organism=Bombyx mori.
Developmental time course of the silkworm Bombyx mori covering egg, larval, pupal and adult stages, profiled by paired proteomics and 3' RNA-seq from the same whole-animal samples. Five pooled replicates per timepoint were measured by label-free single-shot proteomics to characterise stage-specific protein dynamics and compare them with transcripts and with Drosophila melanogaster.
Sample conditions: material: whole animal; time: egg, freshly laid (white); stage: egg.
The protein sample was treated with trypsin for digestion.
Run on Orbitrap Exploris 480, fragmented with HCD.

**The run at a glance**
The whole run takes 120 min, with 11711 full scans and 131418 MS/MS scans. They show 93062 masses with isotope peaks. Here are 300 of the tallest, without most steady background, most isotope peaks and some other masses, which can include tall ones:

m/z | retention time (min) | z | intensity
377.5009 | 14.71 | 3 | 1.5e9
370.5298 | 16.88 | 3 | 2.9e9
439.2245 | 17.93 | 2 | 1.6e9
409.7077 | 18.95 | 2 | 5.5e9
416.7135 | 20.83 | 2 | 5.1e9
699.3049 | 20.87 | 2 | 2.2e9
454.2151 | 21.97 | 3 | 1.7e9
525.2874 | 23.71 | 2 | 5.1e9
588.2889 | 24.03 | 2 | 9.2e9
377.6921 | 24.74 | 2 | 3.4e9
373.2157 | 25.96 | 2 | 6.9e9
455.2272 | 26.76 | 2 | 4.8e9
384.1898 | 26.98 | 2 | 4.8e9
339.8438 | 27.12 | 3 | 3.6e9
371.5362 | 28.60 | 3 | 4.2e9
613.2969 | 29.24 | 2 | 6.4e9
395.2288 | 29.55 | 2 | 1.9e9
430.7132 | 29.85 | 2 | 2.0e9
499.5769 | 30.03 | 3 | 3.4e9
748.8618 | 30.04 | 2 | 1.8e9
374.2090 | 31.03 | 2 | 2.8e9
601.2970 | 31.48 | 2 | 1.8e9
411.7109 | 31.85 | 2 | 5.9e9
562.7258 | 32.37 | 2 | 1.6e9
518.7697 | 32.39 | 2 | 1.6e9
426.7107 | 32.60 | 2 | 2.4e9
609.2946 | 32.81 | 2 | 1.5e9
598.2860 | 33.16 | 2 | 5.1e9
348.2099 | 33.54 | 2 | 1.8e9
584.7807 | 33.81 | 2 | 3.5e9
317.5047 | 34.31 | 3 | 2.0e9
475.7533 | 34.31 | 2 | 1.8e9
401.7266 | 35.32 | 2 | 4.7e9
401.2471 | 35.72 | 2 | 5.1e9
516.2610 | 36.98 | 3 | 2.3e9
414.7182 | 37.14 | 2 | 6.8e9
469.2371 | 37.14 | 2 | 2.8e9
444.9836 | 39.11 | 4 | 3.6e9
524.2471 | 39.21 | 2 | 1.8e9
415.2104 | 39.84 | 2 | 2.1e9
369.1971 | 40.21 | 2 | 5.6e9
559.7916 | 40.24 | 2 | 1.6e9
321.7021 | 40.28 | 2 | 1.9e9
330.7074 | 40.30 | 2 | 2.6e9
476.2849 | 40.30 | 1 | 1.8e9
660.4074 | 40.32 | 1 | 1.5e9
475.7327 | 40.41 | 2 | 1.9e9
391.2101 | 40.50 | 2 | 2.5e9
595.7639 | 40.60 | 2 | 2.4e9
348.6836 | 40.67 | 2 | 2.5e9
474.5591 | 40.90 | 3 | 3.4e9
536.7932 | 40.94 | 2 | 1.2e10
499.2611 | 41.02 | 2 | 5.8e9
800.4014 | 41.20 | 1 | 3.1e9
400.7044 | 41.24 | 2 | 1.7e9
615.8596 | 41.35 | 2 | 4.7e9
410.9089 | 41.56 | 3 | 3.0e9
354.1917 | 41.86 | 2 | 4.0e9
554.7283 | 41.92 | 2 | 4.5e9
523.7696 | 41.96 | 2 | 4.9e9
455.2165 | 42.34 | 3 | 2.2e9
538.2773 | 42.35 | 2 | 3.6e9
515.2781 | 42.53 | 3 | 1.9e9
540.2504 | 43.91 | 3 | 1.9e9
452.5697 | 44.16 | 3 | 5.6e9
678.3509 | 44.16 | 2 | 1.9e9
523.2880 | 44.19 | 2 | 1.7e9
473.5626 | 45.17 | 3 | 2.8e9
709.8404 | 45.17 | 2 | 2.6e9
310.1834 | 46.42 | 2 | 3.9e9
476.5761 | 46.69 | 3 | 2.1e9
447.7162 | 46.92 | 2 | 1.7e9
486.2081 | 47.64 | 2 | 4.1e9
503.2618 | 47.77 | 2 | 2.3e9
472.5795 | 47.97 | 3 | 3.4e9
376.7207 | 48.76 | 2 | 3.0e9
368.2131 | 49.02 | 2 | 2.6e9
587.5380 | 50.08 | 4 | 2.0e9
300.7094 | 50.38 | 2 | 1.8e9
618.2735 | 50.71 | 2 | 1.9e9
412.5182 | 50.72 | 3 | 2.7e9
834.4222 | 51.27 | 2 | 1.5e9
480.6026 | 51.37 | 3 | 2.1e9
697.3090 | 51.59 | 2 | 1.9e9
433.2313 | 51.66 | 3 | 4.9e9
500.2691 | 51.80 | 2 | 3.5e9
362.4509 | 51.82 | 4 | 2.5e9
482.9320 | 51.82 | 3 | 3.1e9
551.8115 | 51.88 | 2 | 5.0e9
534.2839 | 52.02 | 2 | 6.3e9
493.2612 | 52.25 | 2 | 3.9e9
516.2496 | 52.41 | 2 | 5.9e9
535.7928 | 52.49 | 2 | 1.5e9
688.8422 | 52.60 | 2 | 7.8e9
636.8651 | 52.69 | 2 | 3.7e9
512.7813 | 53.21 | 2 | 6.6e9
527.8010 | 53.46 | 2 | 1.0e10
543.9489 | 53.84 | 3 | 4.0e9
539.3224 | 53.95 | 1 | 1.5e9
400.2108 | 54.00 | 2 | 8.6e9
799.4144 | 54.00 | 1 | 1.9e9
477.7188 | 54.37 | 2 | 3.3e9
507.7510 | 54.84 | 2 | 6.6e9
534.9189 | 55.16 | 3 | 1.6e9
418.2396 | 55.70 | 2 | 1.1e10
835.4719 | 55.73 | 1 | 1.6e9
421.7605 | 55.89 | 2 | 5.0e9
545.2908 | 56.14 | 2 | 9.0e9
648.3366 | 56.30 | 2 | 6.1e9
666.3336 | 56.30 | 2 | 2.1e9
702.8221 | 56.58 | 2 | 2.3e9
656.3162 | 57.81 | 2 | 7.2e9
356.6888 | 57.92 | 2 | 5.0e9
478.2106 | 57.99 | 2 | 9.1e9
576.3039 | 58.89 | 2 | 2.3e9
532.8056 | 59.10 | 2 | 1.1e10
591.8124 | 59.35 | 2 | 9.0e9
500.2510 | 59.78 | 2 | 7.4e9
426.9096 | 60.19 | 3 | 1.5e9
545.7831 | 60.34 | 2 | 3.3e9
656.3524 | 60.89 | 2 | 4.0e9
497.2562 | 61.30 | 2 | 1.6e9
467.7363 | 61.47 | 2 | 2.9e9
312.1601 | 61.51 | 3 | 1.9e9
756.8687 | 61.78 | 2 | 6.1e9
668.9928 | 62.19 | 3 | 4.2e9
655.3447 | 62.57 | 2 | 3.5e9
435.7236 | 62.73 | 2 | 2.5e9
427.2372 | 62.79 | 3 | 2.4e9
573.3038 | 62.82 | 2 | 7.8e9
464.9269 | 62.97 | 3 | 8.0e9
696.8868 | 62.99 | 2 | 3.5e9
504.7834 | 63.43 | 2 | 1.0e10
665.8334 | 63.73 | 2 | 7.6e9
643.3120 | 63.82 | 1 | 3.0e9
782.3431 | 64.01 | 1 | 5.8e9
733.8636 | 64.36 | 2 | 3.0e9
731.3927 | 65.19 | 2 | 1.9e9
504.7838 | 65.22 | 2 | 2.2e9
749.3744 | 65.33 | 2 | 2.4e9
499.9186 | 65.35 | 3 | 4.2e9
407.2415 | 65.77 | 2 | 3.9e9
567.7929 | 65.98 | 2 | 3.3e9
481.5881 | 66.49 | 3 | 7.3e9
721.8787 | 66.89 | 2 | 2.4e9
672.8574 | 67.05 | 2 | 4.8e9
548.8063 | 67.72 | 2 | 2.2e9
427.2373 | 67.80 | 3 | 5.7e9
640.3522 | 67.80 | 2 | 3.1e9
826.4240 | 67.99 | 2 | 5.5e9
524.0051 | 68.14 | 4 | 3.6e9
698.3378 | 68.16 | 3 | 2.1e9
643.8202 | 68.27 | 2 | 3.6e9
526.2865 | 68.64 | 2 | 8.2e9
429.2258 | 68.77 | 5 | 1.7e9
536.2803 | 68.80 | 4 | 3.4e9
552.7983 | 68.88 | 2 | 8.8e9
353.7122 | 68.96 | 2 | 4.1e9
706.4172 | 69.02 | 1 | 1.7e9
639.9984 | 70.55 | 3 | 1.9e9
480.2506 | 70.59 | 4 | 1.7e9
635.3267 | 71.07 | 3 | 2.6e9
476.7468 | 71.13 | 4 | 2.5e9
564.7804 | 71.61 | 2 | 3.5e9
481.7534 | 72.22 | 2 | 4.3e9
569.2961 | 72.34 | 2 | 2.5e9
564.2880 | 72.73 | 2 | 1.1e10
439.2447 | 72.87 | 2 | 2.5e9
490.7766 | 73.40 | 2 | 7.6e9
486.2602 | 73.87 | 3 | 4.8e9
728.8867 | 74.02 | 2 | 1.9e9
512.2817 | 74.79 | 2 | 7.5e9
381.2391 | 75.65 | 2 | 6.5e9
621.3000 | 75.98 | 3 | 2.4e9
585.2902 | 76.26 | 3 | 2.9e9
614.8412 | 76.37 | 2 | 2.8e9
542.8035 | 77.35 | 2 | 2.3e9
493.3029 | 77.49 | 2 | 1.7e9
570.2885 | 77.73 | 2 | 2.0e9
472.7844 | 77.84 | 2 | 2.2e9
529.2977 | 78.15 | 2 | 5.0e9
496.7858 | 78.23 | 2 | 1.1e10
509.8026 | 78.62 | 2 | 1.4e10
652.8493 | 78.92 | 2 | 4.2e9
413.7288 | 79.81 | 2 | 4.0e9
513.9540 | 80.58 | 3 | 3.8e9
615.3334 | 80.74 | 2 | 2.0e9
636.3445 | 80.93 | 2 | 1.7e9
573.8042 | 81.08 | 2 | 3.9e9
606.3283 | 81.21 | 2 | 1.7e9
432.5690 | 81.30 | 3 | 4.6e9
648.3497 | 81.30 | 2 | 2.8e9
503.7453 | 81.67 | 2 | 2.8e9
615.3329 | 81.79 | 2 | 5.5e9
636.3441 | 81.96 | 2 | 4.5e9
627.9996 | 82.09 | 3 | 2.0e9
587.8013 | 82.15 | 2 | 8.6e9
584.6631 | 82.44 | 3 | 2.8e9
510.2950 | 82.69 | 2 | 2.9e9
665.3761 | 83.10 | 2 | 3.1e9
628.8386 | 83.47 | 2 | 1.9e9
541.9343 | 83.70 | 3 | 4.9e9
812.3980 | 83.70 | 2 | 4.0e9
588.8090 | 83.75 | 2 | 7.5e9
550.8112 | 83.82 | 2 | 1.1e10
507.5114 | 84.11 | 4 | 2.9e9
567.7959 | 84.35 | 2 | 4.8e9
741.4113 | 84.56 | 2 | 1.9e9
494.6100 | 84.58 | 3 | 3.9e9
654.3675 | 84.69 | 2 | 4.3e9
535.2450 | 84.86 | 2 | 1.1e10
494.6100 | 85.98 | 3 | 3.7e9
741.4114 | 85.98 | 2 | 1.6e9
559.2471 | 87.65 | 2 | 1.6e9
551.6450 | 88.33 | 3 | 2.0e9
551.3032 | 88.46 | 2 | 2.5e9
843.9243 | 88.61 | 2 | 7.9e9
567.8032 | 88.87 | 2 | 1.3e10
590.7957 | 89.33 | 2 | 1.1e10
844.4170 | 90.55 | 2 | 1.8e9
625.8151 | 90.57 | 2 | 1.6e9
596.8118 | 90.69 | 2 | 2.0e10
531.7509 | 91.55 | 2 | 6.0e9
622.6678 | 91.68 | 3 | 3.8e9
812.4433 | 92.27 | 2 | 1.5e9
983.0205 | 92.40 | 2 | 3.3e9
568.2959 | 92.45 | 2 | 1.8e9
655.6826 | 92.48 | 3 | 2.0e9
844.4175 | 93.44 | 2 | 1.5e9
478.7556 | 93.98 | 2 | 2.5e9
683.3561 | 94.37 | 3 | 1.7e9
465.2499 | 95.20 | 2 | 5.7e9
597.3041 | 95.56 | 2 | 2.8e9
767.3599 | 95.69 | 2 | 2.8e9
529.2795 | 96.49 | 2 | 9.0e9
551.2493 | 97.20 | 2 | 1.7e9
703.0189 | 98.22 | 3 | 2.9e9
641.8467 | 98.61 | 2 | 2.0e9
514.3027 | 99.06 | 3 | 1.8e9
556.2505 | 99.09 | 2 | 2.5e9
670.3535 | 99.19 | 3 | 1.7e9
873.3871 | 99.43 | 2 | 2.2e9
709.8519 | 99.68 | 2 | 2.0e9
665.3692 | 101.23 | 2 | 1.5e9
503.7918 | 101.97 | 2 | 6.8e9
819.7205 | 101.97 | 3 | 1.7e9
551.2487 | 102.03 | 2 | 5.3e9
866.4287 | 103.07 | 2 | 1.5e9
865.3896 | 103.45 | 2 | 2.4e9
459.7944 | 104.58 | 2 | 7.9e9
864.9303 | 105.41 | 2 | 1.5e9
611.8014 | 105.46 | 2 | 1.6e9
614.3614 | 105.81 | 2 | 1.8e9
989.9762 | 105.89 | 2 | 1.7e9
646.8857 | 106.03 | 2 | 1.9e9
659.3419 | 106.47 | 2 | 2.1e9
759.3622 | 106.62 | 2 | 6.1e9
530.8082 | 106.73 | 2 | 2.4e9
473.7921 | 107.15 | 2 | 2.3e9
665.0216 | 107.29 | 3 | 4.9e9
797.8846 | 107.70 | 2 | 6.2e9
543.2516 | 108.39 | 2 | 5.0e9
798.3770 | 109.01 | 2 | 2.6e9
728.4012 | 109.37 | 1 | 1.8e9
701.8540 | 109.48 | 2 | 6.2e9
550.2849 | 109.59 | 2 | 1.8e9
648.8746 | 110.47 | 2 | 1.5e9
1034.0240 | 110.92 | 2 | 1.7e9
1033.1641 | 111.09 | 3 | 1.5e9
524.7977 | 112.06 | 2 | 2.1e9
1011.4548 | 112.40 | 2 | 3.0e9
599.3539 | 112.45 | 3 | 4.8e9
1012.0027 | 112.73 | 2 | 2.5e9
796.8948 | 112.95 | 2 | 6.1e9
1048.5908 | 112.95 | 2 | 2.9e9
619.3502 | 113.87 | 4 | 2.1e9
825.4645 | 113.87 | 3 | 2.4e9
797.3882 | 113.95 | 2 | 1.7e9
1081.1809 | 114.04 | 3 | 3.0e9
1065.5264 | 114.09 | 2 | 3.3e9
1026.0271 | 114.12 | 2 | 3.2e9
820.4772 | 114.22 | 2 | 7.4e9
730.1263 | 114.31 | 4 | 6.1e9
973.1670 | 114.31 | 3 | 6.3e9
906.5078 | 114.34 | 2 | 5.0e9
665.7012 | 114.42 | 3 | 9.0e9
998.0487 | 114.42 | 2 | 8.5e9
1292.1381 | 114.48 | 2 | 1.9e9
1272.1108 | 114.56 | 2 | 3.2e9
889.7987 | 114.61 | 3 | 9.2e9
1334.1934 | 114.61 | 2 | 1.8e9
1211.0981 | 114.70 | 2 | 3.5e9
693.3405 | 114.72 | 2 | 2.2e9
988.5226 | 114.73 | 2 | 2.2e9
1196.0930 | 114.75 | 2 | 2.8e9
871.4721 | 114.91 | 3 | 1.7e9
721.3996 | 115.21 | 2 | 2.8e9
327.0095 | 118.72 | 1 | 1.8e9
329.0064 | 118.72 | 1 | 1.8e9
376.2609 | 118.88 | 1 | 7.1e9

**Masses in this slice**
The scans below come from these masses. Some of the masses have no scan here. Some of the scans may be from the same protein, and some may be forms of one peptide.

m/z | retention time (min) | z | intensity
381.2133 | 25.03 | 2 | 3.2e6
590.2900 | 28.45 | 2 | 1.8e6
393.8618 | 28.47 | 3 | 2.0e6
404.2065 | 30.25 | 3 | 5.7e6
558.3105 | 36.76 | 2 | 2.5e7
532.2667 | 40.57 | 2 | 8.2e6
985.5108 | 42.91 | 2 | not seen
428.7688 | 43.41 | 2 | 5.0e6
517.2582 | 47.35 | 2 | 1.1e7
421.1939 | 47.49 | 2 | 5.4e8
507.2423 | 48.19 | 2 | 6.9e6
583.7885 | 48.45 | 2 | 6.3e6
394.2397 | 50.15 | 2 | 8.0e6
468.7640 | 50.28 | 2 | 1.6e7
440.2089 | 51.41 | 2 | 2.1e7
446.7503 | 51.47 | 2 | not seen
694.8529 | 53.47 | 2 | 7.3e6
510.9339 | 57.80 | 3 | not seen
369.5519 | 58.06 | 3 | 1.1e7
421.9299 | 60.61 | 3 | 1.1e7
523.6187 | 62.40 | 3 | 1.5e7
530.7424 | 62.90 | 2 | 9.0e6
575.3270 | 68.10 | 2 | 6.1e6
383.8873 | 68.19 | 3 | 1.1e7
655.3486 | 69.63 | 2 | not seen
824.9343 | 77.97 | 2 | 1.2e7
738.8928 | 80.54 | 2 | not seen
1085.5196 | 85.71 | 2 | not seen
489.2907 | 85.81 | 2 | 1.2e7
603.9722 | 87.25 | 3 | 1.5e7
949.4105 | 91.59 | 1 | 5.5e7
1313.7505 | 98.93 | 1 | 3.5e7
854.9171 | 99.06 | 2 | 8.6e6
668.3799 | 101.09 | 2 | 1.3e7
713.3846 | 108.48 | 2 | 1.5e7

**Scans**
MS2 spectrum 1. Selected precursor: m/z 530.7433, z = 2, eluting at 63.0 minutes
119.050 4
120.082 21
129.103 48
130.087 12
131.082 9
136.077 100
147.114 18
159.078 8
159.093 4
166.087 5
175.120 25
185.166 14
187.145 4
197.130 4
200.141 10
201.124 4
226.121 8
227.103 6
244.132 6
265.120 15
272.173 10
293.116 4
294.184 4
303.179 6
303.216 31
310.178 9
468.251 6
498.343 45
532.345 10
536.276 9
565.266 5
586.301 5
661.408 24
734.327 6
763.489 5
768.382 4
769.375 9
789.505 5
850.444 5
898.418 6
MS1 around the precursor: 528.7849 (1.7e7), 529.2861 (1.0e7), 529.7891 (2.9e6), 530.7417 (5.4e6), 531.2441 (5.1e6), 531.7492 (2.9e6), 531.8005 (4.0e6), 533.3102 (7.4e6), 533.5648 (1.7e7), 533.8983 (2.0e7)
Matched peaks: 147.11 (y1), 294.18 (y2), 468.25 (y4), 768.38 (y6), 293.12 (b2), 129.10 (y1-H2O), 130.09 (y1-NH3), 265.12 (a2), 120.08 (imm. F), 136.08 (imm. Y), 159.09 (imm. W)
ID: YENWSSFK
Confidence: probable, 95%
Protein: Hemolin (A0A8R2M820)

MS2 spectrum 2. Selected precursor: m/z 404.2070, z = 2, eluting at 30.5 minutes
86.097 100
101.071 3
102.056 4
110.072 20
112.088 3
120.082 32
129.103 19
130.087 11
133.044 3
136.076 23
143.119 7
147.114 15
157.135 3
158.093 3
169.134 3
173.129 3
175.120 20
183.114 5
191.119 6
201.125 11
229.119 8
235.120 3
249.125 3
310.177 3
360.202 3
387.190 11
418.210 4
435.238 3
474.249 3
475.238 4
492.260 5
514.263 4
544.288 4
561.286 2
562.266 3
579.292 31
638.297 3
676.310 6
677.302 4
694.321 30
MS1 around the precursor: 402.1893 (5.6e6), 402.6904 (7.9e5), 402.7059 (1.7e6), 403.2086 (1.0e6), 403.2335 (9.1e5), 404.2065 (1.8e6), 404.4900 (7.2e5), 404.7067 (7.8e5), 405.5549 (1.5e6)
Matched peaks: 175.12 (y1), 435.24 (y3), 492.26 (y4), 579.29 (y5), 694.32 (y6), 229.12 (b2), 158.09 (y1-NH3), 418.21 (y3-NH3), 474.25 (y4-H2O), 475.24 (y4-NH3), 561.29 (y5-H2O), 562.27 (y5-NH3), 676.31 (y6-H2O), 201.13 (a2), 86.10 (imm. L/I), 112.09 (imm. R-NH3), 136.08 (imm. Y)
ID: IDSGPYR
Confidence: probable, 95%
Protein: Hemolin (A0A8R2M820)

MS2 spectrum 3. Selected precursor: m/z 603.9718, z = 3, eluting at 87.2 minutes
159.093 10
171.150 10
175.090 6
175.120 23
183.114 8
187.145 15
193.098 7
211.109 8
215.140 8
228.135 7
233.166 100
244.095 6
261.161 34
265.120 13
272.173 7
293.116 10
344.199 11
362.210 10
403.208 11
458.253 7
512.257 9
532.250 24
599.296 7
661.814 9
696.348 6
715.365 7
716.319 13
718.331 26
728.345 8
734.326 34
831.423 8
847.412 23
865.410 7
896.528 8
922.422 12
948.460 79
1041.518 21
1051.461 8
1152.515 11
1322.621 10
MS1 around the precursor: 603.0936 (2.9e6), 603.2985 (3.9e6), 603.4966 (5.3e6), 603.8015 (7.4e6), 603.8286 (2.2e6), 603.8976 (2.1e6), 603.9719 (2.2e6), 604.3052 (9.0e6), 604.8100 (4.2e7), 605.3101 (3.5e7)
Matched peaks: 175.12 (y1), 599.30 (y4), 728.35 (y5), 922.42 (y7), 1051.46 (y8), 1152.52 (y9), 1322.62 (y11), 661.81 (y11^2), 261.16 (b2), 233.17 (a2)
ID: FIVQGLTEGHEYNFR
Confidence: secure, 99%
Protein: Hemolin (A0A8R2M820)

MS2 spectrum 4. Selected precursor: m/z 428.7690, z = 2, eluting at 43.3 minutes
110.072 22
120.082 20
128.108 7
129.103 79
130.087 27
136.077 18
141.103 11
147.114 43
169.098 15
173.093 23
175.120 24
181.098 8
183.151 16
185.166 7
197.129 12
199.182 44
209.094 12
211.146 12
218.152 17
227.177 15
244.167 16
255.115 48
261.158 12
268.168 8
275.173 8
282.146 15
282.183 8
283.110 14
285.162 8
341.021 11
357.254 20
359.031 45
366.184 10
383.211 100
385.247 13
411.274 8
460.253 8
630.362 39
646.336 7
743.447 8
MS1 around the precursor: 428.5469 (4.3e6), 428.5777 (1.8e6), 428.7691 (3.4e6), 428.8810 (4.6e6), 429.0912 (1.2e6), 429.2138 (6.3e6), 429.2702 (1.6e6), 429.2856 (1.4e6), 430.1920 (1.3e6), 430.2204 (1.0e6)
Matched peaks: 147.11 (y1), 275.17 (y3), 460.25 (y5), 630.36 (y7), 743.45 (y8), 227.18 (b2), 129.10 (y1-H2O), 130.09 (y1-NH3), 199.18 (a2)
ID: IIAVNAAGK
Confidence: secure, 98%
Protein: Hemolin (A0A8R2M820)

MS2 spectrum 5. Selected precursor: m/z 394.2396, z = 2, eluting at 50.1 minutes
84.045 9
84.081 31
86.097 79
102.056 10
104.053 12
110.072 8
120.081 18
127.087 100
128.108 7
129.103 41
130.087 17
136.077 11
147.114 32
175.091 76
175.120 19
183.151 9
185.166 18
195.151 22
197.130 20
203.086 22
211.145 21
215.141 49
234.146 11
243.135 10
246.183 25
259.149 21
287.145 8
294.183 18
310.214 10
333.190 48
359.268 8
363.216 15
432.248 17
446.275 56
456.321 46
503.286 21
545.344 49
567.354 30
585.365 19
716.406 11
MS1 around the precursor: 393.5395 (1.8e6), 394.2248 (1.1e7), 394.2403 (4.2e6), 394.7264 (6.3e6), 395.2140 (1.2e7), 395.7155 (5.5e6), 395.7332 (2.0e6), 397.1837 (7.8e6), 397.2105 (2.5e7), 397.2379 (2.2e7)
Matched peaks: 175.12 (y1), 333.19 (y3), 446.28 (y4), 545.34 (y5), 243.14 (b2), 102.06 (a1), 215.14 (a2), 84.05 (imm. E-H2O), 86.10 (imm. L/I)
ID: EIVLGTR
Confidence: uncertain, 60%
Protein: Hemolin (A0A8R2M820), if the peptide is right
Probable co-eluting peptide: AMEPLVK [z=2] - 147.11 (y1), 203.09 (b2), 246.18 (y2), 359.27 (y3), 456.32 (y4), 585.37 (y5), 716.41 (y6)

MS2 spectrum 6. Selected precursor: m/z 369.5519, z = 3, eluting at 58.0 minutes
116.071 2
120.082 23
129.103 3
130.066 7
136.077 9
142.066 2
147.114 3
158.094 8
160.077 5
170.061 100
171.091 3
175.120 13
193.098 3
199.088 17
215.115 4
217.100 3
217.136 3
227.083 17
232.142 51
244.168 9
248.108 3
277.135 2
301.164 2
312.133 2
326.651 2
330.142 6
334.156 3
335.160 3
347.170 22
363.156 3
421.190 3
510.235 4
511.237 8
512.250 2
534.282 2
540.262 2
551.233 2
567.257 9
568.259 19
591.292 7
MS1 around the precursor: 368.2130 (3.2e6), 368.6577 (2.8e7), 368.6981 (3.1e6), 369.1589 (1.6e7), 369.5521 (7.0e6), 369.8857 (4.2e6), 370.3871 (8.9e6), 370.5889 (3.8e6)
Matched peaks: 147.11 (y1), 244.17 (y2), 129.10 (y1-H2O), 120.08 (imm. F)
ID: IPFTGHPIPK
Confidence: uncertain, 60%
Protein: Hemolin (A0A8R2M820), if the peptide is right

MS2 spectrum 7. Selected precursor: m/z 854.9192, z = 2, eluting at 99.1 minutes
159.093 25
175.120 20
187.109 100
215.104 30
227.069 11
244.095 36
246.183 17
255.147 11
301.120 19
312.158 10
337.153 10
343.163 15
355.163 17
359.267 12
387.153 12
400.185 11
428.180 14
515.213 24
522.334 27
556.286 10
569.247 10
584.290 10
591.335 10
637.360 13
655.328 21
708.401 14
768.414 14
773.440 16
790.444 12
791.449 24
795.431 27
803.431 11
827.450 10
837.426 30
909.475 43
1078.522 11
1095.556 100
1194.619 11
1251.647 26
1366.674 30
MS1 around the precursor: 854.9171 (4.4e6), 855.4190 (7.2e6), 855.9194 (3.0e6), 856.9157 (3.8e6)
Matched peaks: 246.18 (y2), 359.27 (y3), 522.33 (y4), 637.36 (y5), 708.40 (y6), 795.43 (y7), 909.48 (y8), 1095.56 (y9), 1194.62 (y10), 1251.65 (y11), 1366.67 (y12), 215.10 (b2), 343.16 (b3), 515.21 (b5), 1078.52 (y9-NH3), 187.11 (a2), 244.10 (int. QD), 400.19 (int. VQDG), 159.09 (imm. W)
ID: DVQDGVWNSADYLVK
Confidence: secure, 99%
Protein: Hemolin (A0A8R2M820)

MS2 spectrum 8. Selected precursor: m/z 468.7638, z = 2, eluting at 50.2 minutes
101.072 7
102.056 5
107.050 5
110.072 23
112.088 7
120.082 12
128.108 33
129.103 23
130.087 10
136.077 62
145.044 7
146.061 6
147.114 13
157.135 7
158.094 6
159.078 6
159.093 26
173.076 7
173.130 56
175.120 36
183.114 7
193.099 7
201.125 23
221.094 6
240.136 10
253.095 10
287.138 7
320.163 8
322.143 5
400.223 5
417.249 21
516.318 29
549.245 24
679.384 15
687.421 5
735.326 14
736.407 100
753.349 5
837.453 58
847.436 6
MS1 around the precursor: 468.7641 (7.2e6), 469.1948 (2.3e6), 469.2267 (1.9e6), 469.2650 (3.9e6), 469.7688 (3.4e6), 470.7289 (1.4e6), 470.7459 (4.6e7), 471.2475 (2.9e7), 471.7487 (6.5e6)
Matched peaks: 175.12 (y1), 417.25 (y3), 516.32 (y4), 679.38 (y5), 736.41 (y6), 837.45 (y7), 201.13 (b2), 158.09 (y1-NH3), 287.14 (y2-NH3), 400.22 (y3-NH3), 183.11 (b2-H2O), 240.14 (b3-H2O), 173.13 (a2), 159.08 (int. TG), 193.10 (int. GY-CO), 221.09 (int. GY), 320.16 (int. GYV), 322.14 (int. TGY), 102.06 (imm. E), 112.09 (imm. R-NH3), 136.08 (imm. Y)
ID: VTGYVIER
Confidence: secure, 99%
Protein: Hemolin (A0A8R2M820)

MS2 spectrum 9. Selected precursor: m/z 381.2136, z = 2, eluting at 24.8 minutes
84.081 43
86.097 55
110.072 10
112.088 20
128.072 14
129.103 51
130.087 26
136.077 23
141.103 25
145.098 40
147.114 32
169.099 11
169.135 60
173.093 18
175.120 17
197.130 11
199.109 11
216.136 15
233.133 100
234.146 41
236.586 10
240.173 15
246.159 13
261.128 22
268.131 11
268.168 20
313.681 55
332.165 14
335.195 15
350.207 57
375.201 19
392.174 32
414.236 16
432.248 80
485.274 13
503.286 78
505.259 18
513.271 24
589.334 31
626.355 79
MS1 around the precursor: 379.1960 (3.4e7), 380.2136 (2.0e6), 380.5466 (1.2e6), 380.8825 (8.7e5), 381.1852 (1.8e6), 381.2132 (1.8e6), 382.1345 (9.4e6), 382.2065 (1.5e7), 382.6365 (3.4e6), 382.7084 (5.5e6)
Matched peaks: 175.12 (y1), 246.16 (y2), 375.20 (y3), 589.33 (y5), 173.09 (b2), 145.10 (a2), 86.10 (imm. L/I), 112.09 (imm. R-NH3)
ID: TATIEAR
Confidence: favoured, 65%
Protein: Hemolin (A0A8R2M820), if the peptide is right
Probable co-eluting peptide: M[Oxidation]IAPTSK [z=2] - 147.11 (y1), 234.15 (y2), 261.13 (b2), 332.17 (b3), 335.20 (y3), 432.25 (y4), 503.29 (y5)

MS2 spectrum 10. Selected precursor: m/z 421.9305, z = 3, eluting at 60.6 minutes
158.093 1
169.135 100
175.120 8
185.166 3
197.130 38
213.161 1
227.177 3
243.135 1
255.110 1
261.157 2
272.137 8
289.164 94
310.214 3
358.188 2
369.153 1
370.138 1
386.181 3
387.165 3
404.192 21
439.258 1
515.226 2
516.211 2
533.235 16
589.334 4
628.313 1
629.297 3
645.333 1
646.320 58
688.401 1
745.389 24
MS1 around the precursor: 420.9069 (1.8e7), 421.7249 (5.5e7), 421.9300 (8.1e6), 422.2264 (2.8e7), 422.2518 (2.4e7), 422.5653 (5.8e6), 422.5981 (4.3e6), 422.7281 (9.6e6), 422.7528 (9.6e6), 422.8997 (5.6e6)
Matched peaks: none made
ID: AATPPEIVKPLK
Confidence: uncertain, 60%
Protein: Hemolin (A0A8R2M820), if the peptide is right

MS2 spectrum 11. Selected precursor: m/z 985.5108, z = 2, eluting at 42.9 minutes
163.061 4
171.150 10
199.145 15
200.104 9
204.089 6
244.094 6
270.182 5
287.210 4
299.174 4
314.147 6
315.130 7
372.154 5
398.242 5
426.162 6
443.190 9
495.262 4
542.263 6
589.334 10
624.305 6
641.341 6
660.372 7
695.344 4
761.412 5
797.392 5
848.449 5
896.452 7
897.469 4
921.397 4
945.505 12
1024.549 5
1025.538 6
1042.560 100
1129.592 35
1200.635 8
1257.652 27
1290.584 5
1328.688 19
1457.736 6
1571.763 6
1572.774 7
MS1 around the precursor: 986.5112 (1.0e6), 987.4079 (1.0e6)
Matched peaks: 589.33 (y5), 660.37 (y6), 848.45 (y8), 945.51 (y9), 1042.56 (y10), 1129.59 (y11), 1200.64 (y12), 1257.65 (y13), 1328.69 (y14), 1457.74 (y15), 1571.76 (y16), 199.15 (b2), 270.18 (b3), 398.24 (b4), 1024.55 (y10-H2O), 1025.54 (y10-NH3), 495.26 (b5-NH3), 624.31 (b6-NH3), 695.34 (b7-NH3), 171.15 (a2), 200.10 (int. AQ), 244.09 (int. NE), 299.17 (int. VAQ), 314.15 (int. AQN), 315.13 (int. NEA), 372.15 (int. QNE), 443.19 (int. AQNE), 1572.77 (y16 M+1)
ID: VVAQNEAGASPPSTASQQVK isolated at M+1
Confidence: secure, 99%
Protein: Hemolin (A0A8R2M820)

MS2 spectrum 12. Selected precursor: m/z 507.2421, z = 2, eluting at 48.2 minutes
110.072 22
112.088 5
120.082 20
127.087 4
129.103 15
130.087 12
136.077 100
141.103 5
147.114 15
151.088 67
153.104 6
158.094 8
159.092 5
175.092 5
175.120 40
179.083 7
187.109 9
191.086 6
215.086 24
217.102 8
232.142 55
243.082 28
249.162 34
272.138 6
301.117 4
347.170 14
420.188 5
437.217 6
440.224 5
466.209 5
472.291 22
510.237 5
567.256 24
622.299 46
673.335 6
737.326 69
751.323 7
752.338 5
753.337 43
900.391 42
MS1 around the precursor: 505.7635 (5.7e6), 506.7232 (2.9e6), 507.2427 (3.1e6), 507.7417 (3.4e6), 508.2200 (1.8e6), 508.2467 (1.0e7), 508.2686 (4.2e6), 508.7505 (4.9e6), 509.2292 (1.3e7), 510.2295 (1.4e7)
Matched peaks: 175.12 (y1), 437.22 (y3), 622.30 (y5), 737.33 (y6), 900.39 (y7), 158.09 (y1-NH3), 272.14 (y2-H2O), 420.19 (y3-NH3), 249.16 (a2), 301.12 (int. DGQ), 112.09 (imm. R-NH3), 120.08 (imm. F), 136.08 (imm. Y)
ID: IYDGQFDR
Confidence: secure, 99%
Protein: Hemolin (A0A8R2M820)

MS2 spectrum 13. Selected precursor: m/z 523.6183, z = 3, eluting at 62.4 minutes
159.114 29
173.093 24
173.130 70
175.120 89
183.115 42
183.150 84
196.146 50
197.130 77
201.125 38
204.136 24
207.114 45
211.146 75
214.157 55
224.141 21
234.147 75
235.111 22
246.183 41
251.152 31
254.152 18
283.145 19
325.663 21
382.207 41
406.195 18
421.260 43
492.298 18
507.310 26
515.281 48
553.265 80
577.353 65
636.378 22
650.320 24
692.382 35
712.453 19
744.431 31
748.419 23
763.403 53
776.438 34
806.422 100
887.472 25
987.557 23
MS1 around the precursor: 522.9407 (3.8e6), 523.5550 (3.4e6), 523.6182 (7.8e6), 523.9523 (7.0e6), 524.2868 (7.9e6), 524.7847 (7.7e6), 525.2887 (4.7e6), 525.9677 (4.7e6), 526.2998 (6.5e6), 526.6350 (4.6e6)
Matched peaks: 246.18 (y2), 173.13 (y3^2), 744.43 (y7), 987.56 (y9), 201.13 (b2), 183.12 (b2-H2O), 254.15 (b3-H2O)
ID: VTAYFDKGENVVVK
Confidence: probable, 90%
Protein: Hemolin (A0A8R2M820)

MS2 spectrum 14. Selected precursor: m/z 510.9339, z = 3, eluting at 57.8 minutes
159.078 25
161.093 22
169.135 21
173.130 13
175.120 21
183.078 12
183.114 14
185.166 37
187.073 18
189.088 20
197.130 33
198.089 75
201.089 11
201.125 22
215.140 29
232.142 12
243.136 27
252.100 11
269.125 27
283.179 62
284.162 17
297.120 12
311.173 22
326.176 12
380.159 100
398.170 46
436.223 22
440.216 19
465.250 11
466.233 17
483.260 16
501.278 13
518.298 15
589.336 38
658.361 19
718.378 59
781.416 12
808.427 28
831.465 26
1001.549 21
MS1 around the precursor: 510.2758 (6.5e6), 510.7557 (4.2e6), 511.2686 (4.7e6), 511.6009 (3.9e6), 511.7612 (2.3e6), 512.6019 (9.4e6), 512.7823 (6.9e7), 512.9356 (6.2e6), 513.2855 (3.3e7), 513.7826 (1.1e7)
Matched peaks: 658.36 (y5), 1001.55 (y9), 501.28 (y9^2), 159.08 (b2)
ID: TGEEIGGTKPEWVK
Confidence: uncertain, 60%
Protein: Hemolin (A0A8R2M820), if the peptide is right

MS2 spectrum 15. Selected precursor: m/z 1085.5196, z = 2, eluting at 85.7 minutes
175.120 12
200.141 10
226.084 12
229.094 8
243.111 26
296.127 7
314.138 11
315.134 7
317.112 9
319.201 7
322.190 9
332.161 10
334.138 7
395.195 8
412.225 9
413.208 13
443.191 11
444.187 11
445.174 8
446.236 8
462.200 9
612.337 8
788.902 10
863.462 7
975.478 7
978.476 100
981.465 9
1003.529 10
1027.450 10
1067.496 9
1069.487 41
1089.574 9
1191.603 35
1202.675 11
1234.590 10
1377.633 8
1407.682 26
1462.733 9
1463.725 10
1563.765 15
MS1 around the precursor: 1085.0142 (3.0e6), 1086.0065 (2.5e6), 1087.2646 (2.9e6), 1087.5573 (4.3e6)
Matched peaks: 319.20 (y3), 981.47 (y9), 1191.60 (y11), 1407.68 (y13), 1563.77 (y15), 315.13 (b3), 443.19 (b4), 200.14 (y2-H2O)
ID: AENQYGVSEPLTMDDSITAK isolated at M+1
Confidence: probable, 90%
Protein: Hemolin (A0A8R2M820)

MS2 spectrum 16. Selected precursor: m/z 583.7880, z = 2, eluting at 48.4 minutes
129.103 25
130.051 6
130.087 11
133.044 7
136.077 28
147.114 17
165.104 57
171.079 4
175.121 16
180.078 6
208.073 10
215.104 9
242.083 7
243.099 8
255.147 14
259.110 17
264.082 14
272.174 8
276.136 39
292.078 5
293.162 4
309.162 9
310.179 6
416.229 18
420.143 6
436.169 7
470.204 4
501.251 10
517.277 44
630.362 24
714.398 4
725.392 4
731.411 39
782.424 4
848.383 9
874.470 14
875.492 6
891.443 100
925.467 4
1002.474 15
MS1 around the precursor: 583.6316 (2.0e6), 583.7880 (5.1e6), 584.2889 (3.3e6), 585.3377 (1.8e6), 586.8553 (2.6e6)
Matched peaks: 175.12 (y1), 272.17 (y2), 416.23 (y4), 517.28 (y5), 630.36 (y6), 731.41 (y7), 891.44 (y8), 276.14 (b2), 436.17 (b3), 255.15 (y2-NH3), 1002.47 (y9-NH3), 501.25 (y9-H2O^2), 259.11 (b2-NH3), 133.04 (imm. C(cam))
ID: FQC[Carbamidomethyl]TITGSPR
Confidence: secure, 99%
Protein: Hemolin (A0A8R2M820)

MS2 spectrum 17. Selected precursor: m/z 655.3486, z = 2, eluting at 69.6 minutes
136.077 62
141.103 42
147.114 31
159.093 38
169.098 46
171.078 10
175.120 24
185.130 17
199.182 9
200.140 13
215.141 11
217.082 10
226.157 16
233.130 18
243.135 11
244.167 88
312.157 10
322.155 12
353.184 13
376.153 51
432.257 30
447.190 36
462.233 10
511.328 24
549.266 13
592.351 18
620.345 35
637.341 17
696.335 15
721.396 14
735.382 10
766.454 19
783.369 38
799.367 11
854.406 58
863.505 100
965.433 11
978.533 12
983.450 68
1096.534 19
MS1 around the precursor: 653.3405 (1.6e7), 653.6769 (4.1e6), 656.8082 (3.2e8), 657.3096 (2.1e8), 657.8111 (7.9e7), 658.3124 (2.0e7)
Matched peaks: 147.11 (y1), 244.17 (y2), 511.33 (y5), 766.45 (y8), 863.51 (y9), 432.26 (y9^2), 978.53 (y10), 169.10 (b2), 447.19 (b4), 799.37 (b8), 226.16 (y2-H2O), 141.10 (a2), 353.18 (int. PPSA), 376.15 (int. PYD), 136.08 (imm. Y)
ID: APYDPPSAPGIPK
Confidence: secure, 99%
Protein: Hemolin (A0A8R2M820)

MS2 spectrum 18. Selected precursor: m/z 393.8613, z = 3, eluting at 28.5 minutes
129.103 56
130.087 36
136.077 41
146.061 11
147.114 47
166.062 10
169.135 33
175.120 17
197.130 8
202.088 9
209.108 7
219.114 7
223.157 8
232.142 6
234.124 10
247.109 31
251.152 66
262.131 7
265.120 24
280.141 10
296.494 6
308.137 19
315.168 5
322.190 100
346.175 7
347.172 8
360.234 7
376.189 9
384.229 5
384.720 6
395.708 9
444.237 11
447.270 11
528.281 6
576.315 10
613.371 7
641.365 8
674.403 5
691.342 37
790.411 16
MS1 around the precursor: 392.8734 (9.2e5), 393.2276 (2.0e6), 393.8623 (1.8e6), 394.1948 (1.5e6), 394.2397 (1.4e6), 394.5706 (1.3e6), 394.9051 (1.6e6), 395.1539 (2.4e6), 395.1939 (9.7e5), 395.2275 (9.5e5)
Matched peaks: 175.12 (y1), 360.23 (y3), 447.27 (y4), 576.32 (y5), 691.34 (y6), 346.18 (y6^2), 790.41 (y7), 395.71 (y7^2), 444.24 (y8^2), 296.49 (y8^3), 265.12 (a2), 136.08 (imm. Y)
ID: EYPVDESGKR
Confidence: secure, 99%
Protein: Hemolin (A0A8R2M820)

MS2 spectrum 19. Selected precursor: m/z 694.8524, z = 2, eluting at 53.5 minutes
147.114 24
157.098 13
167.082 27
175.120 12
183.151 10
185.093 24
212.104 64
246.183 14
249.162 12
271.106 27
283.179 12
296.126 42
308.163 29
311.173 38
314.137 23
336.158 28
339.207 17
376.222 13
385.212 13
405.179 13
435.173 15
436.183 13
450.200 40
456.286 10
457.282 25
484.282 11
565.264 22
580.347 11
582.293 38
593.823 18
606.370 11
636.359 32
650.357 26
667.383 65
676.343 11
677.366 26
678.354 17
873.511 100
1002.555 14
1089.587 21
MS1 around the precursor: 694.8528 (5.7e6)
Matched peaks: 147.11 (y1), 376.22 (y3), 873.51 (y8), 1002.56 (y9), 1089.59 (y10), 593.82 (y11^2), 457.28 (y4-H2O), 296.13 (int. PSE-H2O), 314.14 (int. PSE)
ID: SDPSEPTSLVQTK
Confidence: secure, 99%
Protein: Hemolin (A0A8R2M820)

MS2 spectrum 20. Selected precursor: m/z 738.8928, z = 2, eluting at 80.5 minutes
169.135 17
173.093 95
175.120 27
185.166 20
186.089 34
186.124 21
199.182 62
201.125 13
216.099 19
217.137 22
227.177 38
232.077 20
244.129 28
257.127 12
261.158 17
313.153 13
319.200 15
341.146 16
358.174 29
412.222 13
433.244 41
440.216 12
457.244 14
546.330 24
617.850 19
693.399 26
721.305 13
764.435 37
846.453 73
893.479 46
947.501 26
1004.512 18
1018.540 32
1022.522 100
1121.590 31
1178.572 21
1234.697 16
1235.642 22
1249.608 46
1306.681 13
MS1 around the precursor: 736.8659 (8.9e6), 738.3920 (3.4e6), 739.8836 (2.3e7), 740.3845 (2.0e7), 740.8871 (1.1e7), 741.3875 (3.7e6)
Matched peaks: 175.12 (y1), 846.45 (y7), 947.50 (y8), 1018.54 (y9), 1178.57 (y10), 1249.61 (y11), 227.18 (b2), 199.18 (a2)
ID: IIAC[Carbamidomethyl]ATPTVTWSR isolated at M+1
Confidence: secure, 99%
Protein: Hemolin (A0A8R2M820)

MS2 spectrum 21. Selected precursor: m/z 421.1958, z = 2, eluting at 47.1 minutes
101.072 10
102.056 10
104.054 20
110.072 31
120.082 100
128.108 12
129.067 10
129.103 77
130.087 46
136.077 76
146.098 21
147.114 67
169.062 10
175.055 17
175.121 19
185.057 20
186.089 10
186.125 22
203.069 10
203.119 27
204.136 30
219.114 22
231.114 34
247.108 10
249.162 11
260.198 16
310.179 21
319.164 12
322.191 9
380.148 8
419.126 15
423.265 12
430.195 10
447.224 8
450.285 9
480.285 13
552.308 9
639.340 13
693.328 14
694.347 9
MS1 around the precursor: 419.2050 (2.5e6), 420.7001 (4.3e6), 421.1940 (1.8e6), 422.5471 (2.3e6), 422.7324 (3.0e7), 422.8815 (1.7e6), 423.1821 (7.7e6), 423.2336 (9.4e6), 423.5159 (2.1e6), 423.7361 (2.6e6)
Matched peaks: 147.11 (y1), 310.18 (y2), 423.27 (y3), 480.29 (y4), 419.13 (b4), 129.10 (y1-H2O), 130.09 (y1-NH3), 203.07 (a2), 104.05 (imm. M), 136.08 (imm. Y)
ID: DDMGIYK
Confidence: favoured, 75%
Protein: Hemolin (A0A8R2M820), if the peptide is right

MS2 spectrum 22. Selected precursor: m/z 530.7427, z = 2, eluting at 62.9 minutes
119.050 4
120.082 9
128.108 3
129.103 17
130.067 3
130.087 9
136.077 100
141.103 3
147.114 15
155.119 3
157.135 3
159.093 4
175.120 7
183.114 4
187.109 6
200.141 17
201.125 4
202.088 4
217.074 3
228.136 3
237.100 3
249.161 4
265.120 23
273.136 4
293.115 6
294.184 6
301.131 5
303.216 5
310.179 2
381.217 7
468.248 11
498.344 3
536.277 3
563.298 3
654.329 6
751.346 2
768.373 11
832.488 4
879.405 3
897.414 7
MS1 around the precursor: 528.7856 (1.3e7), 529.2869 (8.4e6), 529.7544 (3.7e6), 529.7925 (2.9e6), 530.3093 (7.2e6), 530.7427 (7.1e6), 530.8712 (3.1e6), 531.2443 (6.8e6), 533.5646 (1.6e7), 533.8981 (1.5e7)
Same precursor as scan 1 and at about the same time. Recurring here: scan 1's b2, y1, y2, y4 and y6.
Matched peaks: 147.11 (y1), 294.18 (y2), 381.22 (y3), 468.25 (y4), 654.33 (y5), 768.37 (y6), 897.41 (y7), 293.12 (b2), 129.10 (y1-H2O), 130.09 (y1-NH3), 751.35 (y6-NH3), 879.41 (y7-H2O), 265.12 (a2), 273.14 (int. NW-CO), 301.13 (int. NW), 120.08 (imm. F), 136.08 (imm. Y), 159.09 (imm. W)
ID: YENWSSFK
Confidence: secure, 99%
Protein: Hemolin (A0A8R2M820)

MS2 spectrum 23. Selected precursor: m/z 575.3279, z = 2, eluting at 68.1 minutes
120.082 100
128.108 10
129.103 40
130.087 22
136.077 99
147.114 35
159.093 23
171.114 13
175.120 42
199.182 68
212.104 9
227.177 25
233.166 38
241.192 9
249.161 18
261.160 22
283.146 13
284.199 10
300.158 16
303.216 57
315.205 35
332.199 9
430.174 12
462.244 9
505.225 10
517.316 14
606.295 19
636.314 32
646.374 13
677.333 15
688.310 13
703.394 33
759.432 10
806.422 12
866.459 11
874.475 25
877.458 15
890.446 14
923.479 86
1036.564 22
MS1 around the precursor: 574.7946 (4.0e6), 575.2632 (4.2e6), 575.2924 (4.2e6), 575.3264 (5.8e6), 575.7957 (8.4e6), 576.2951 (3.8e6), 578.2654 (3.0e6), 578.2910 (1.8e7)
Matched peaks: 175.12 (y1), 303.22 (y2), 517.32 (y4), 703.39 (y5), 866.46 (y6), 923.48 (y7), 462.24 (y7^2), 1036.56 (y8), 227.18 (b2), 284.20 (b3), 199.18 (a2), 171.11 (int. LG), 136.08 (imm. Y), 159.09 (imm. W)
ID: ILGYWVDKR
Confidence: secure, 99%
Protein: Hemolin (A0A8R2M820)

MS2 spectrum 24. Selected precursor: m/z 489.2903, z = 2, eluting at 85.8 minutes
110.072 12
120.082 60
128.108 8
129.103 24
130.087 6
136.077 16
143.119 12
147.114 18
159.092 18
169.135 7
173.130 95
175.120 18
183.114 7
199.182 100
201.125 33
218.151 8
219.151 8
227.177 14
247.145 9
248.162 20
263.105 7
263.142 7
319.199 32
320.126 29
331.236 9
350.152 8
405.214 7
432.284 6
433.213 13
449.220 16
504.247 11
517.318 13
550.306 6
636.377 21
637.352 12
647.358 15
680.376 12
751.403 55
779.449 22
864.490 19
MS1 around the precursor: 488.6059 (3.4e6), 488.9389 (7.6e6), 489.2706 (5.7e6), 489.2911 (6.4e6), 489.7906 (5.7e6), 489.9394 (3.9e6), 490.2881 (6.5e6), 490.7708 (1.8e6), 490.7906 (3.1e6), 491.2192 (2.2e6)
Matched peaks: 147.11 (y1), 248.16 (y2), 319.20 (y3), 432.28 (y4), 636.38 (y6), 751.40 (y7), 864.49 (y8), 227.18 (b2), 129.10 (y1-H2O), 130.09 (y1-NH3), 199.18 (a2), 263.11 (int. DF), 320.13 (int. DFG), 433.21 (int. IDFG), 120.08 (imm. F)
ID: IIDFGLATK
Confidence: secure, 99%
Protein: Hemolin (A0A8R2M820)

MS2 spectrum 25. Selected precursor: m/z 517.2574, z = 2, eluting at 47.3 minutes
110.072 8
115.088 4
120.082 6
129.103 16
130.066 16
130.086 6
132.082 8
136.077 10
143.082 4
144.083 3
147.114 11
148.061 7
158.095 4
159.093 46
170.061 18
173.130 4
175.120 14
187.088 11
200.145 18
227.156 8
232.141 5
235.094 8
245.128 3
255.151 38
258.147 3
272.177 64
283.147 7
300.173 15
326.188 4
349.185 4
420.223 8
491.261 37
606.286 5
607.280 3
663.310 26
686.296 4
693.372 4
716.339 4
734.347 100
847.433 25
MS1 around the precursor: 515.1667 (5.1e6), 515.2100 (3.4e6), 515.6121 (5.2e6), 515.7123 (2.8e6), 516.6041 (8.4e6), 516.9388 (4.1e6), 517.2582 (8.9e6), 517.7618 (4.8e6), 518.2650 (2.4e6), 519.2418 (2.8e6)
Matched peaks: 175.12 (y1), 349.19 (y3), 420.22 (y4), 491.26 (y5), 606.29 (y6), 663.31 (y7), 734.35 (y8), 847.43 (y9), 300.17 (b2), 158.10 (y1-NH3), 245.13 (y2-NH3), 716.34 (y8-H2O), 272.18 (a2), 115.09 (int. AA-CO), 143.08 (int. AA), 159.09 (imm. W)
ID: WLAGDAASSR
Confidence: secure, 99%
Protein: Hemolin (A0A8R2M820)

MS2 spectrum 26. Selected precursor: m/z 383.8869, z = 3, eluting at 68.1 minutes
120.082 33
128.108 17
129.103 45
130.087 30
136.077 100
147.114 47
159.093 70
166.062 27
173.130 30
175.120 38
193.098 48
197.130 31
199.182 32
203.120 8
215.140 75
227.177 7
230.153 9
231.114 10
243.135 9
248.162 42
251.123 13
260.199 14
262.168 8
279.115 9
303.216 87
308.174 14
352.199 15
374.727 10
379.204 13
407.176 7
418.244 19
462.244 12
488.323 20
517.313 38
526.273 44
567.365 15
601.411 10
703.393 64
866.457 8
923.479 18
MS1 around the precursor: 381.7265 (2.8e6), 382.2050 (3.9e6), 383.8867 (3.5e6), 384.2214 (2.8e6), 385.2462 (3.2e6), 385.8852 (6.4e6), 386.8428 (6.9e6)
Same neutral mass as scan 23, in a different charge state and at about the same time. Recurring here: scan 23's b2, y1, y2, y4, y5, y6, y7 and y7^2.
Matched peaks: 175.12 (y1), 303.22 (y2), 418.24 (y3), 517.31 (y4), 703.39 (y5), 352.20 (y5^2), 866.46 (y6), 923.48 (y7), 462.24 (y7^2), 227.18 (b2), 199.18 (a2), 407.18 (int. GYW), 136.08 (imm. Y), 159.09 (imm. W)
ID: ILGYWVDKR
Confidence: secure, 99%
Protein: Hemolin (A0A8R2M820)

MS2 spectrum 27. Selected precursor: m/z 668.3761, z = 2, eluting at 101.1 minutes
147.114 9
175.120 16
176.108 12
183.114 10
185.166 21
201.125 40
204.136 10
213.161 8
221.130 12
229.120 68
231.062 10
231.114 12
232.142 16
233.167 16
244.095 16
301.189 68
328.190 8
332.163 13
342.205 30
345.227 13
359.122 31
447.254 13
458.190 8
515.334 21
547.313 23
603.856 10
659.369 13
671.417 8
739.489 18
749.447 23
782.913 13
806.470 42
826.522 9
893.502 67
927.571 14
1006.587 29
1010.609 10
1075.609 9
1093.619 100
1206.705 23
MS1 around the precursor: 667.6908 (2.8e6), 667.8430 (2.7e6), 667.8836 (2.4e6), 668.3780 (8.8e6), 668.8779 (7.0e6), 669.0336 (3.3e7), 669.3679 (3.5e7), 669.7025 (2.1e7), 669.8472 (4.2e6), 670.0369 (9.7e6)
Matched peaks: 147.11 (y1), 204.14 (y2), 301.19 (y3), 671.42 (y7), 231.11 (b2-H2O), 332.16 (b3-H2O), 221.13 (a2), 659.37 (parent-H2O^2)
ID: FTTMAITGLVPGK
Confidence: probable, 90%
Protein: Hemolin (A0A8R2M820)
Probable co-eluting peptide: IDLVDDQISLSGPHGIIGR [z=3] - 175.12 (y1), 229.12 (b2), 232.14 (y2), 342.21 (b3), 345.23 (y3), 515.33 (y5), 749.45 (y7)

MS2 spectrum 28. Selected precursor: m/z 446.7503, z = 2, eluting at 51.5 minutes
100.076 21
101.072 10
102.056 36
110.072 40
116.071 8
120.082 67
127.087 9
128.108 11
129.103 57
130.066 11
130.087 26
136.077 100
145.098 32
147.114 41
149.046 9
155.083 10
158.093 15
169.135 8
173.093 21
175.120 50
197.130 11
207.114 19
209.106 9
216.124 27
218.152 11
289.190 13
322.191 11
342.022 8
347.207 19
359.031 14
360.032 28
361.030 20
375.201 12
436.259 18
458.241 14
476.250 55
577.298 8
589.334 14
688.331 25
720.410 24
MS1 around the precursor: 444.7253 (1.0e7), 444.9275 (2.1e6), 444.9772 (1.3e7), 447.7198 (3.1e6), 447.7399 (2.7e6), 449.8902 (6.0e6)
Matched peaks: 147.11 (y1), 218.15 (y2), 289.19 (y3), 436.26 (y4), 720.41 (y7), 173.09 (b2), 129.10 (y1-H2O), 130.09 (y1-NH3), 155.08 (b2-H2O), 145.10 (a2), 120.08 (imm. F)
ID: ATGNIFAAK
Confidence: secure, 99%
Protein: Hemolin (A0A8R2M820)

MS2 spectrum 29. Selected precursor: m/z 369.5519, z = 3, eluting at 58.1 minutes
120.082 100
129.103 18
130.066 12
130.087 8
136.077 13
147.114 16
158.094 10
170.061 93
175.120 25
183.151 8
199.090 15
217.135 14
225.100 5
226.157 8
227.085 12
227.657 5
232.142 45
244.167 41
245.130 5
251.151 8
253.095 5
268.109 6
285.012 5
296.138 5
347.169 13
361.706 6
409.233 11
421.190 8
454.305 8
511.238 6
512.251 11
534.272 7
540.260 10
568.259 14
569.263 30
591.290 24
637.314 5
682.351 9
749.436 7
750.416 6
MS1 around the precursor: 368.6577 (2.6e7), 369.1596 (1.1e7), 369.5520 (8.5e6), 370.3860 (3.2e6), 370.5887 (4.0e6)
Matched peaks: 147.11 (y1), 244.17 (y2), 454.31 (y4), 227.66 (y4^2), 749.44 (y7), 129.10 (y1-H2O), 130.09 (y1-NH3), 226.16 (y2-H2O), 183.15 (a2), 296.14 (int. TGH), 540.26 (int. PFTGH), 637.31 (int. PFTGHP), 120.08 (imm. F)
ID: IPFTGHPIPK
Confidence: probable, 90%
Protein: Hemolin (A0A8R2M820)

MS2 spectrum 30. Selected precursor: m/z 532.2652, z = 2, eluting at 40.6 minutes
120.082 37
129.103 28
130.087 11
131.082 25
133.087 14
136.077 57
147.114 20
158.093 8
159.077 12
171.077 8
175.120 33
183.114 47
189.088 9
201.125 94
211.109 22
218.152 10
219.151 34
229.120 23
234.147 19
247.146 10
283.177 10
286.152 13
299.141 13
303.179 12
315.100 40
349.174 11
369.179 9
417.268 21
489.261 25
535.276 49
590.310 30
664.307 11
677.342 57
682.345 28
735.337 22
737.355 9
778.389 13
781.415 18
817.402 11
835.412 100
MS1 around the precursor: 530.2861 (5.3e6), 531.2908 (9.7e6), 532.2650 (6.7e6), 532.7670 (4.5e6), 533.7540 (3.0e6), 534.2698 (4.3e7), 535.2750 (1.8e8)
Matched peaks: 175.12 (y1), 303.18 (y2), 489.26 (y3), 590.31 (y4), 677.34 (y5), 778.39 (y6), 835.41 (y7), 229.12 (b2), 158.09 (y1-NH3), 286.15 (y2-NH3), 817.40 (y7-H2O), 211.11 (b2-H2O), 369.18 (b4-H2O), 201.13 (a2), 131.08 (int. GT-CO), 159.08 (int. GT), 171.08 (int. TS-H2O), 189.09 (int. TS)
ID: EVGTSTWQR
Confidence: secure, 99%
Protein: Hemolin (A0A8R2M820)

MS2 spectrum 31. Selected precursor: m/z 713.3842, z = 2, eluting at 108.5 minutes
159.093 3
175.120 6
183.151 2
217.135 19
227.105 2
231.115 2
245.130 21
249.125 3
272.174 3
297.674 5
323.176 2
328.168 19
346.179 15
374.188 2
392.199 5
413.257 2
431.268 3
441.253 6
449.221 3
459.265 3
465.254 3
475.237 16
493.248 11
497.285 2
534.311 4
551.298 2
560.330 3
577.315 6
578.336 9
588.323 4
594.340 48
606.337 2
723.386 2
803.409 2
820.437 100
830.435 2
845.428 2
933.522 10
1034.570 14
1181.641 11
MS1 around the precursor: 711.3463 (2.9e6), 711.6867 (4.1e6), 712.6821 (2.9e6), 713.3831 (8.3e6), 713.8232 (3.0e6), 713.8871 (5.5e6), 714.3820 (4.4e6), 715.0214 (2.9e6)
Matched peaks: 175.12 (y1), 272.17 (y2), 497.29 (y5), 594.34 (y6), 297.67 (y6^2), 723.39 (y7), 820.44 (y8), 933.52 (y9), 1034.57 (y10), 1181.64 (y11), 245.13 (b2), 392.20 (b3), 493.25 (b4), 606.34 (b5), 577.32 (y6-NH3), 803.41 (y8-NH3), 374.19 (b3-H2O), 475.24 (b4-H2O), 588.32 (b5-H2O), 217.14 (a2), 465.25 (a4), 578.34 (a5), 227.11 (int. PE), 231.12 (int. FT-H2O), 249.13 (int. FT), 323.18 (int. PPGA), 328.17 (int. PFT-H2O), 346.18 (int. PFT), 459.27 (int. PFTI)
ID: FPFTIPEPPGAPR
Confidence: secure, 99%
Protein: Hemolin (A0A8R2M820)

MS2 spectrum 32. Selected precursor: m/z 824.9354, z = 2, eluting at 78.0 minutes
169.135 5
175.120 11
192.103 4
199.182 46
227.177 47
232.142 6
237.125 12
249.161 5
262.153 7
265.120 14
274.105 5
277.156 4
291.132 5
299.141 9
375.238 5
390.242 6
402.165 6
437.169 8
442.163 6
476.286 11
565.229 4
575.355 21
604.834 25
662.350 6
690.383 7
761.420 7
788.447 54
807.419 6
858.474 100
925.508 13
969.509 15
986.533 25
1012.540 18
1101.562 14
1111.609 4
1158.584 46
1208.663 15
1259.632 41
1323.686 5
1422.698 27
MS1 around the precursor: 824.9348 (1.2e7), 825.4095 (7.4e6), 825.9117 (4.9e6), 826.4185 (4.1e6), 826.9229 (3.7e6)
Matched peaks: 175.12 (y1), 262.15 (y2), 375.24 (y3), 476.29 (y4), 575.36 (y5), 690.38 (y6), 761.42 (y7), 858.47 (y8), 986.53 (y9), 1101.56 (y10), 1158.58 (y11), 1259.63 (y12), 1422.70 (y13), 227.18 (b2), 390.24 (b3), 969.51 (y9-NH3), 199.18 (a2), 237.13 (int. YT-CO), 249.16 (int. LY-CO), 265.12 (int. YT), 274.11 (int. TGD), 277.16 (int. LY), 402.17 (int. TGDQ), 437.17 (int. YTGD)
ID: ILYTGDQPADVTLSR
Confidence: secure, 99%
Protein: Hemolin (A0A8R2M820)

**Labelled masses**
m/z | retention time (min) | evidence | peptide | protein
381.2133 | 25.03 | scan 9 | TATIEAR (uncertain) | Hemolin (A0A8R2M820), if the peptide is right
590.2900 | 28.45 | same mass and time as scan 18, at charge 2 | EYPVDESGKR | Hemolin (A0A8R2M820)
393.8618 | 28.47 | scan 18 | EYPVDESGKR | Hemolin (A0A8R2M820)
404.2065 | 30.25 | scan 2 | IDSGPYR | Hemolin (A0A8R2M820)
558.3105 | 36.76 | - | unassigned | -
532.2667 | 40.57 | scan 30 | EVGTSTWQR | Hemolin (A0A8R2M820)
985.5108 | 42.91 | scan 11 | VVAQNEAGASPPSTASQQVK isolated at M+1 | Hemolin (A0A8R2M820)
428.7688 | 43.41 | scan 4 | IIAVNAAGK | Hemolin (A0A8R2M820)
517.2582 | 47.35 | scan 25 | WLAGDAASSR | Hemolin (A0A8R2M820)
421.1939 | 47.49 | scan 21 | DDMGIYK (uncertain) | Hemolin (A0A8R2M820), if the peptide is right
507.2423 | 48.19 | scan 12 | IYDGQFDR | Hemolin (A0A8R2M820)
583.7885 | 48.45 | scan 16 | FQC[Carbamidomethyl]TITGSPR | Hemolin (A0A8R2M820)
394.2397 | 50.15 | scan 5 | EIVLGTR (uncertain) | Hemolin (A0A8R2M820), if the peptide is right
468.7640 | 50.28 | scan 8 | VTGYVIER | Hemolin (A0A8R2M820)
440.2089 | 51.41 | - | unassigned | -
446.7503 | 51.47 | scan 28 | ATGNIFAAK | Hemolin (A0A8R2M820)
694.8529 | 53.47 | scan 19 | SDPSEPTSLVQTK | Hemolin (A0A8R2M820)
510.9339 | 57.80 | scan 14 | TGEEIGGTKPEWVK (uncertain) | Hemolin (A0A8R2M820), if the peptide is right
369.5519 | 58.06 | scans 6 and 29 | IPFTGHPIPK | Hemolin (A0A8R2M820)
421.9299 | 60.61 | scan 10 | AATPPEIVKPLK (uncertain) | Hemolin (A0A8R2M820), if the peptide is right
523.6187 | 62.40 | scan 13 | VTAYFDKGENVVVK | Hemolin (A0A8R2M820)
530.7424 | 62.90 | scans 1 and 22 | YENWSSFK | Hemolin (A0A8R2M820)
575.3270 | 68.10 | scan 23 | ILGYWVDKR | Hemolin (A0A8R2M820)
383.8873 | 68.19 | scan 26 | ILGYWVDKR | Hemolin (A0A8R2M820)
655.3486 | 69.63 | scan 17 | APYDPPSAPGIPK | Hemolin (A0A8R2M820)
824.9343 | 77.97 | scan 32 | ILYTGDQPADVTLSR | Hemolin (A0A8R2M820)
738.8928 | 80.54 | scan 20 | IIAC[Carbamidomethyl]ATPTVTWSR isolated at M+1 | Hemolin (A0A8R2M820)
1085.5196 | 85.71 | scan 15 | AENQYGVSEPLTMDDSITAK isolated at M+1 | Hemolin (A0A8R2M820)
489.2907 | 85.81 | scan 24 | IIDFGLATK | Hemolin (A0A8R2M820)
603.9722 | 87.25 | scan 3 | FIVQGLTEGHEYNFR | Hemolin (A0A8R2M820)
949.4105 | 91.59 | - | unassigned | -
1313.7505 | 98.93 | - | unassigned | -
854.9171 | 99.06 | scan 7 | DVQDGVWNSADYLVK | Hemolin (A0A8R2M820)
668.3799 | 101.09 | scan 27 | FTTMAITGLVPGK | Hemolin (A0A8R2M820)
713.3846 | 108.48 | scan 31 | FPFTIPEPPGAPR | Hemolin (A0A8R2M820)

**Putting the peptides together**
- Scans 1, 2, 3, 4, 7, 8, 11, 12, 13, 15, 16, 17, 18, 19, 20, 22, 23, 24, 25, 26, 27, 28, 29, 30, 31 and 32: 24 peptides of Hemolin (A0A8R2M820). These scans cover residues 7982-8014, 8047-8061, 8138-8145, 8181-8189, 8325-8339, 8456-8470, 8493-8505, 8529-8546, 8572-8591, 8620-8629, 8704-8727, 8762-8768, 8844-8856, 8871-8883, 8894-8903, 8964-8972, 9082-9090, 9197-9206, 9226-9233, 9255-9262 and 9290-9302 of its 9878 residues. Scans 5, 6, 9, 10, 14 and 21 may belong here too.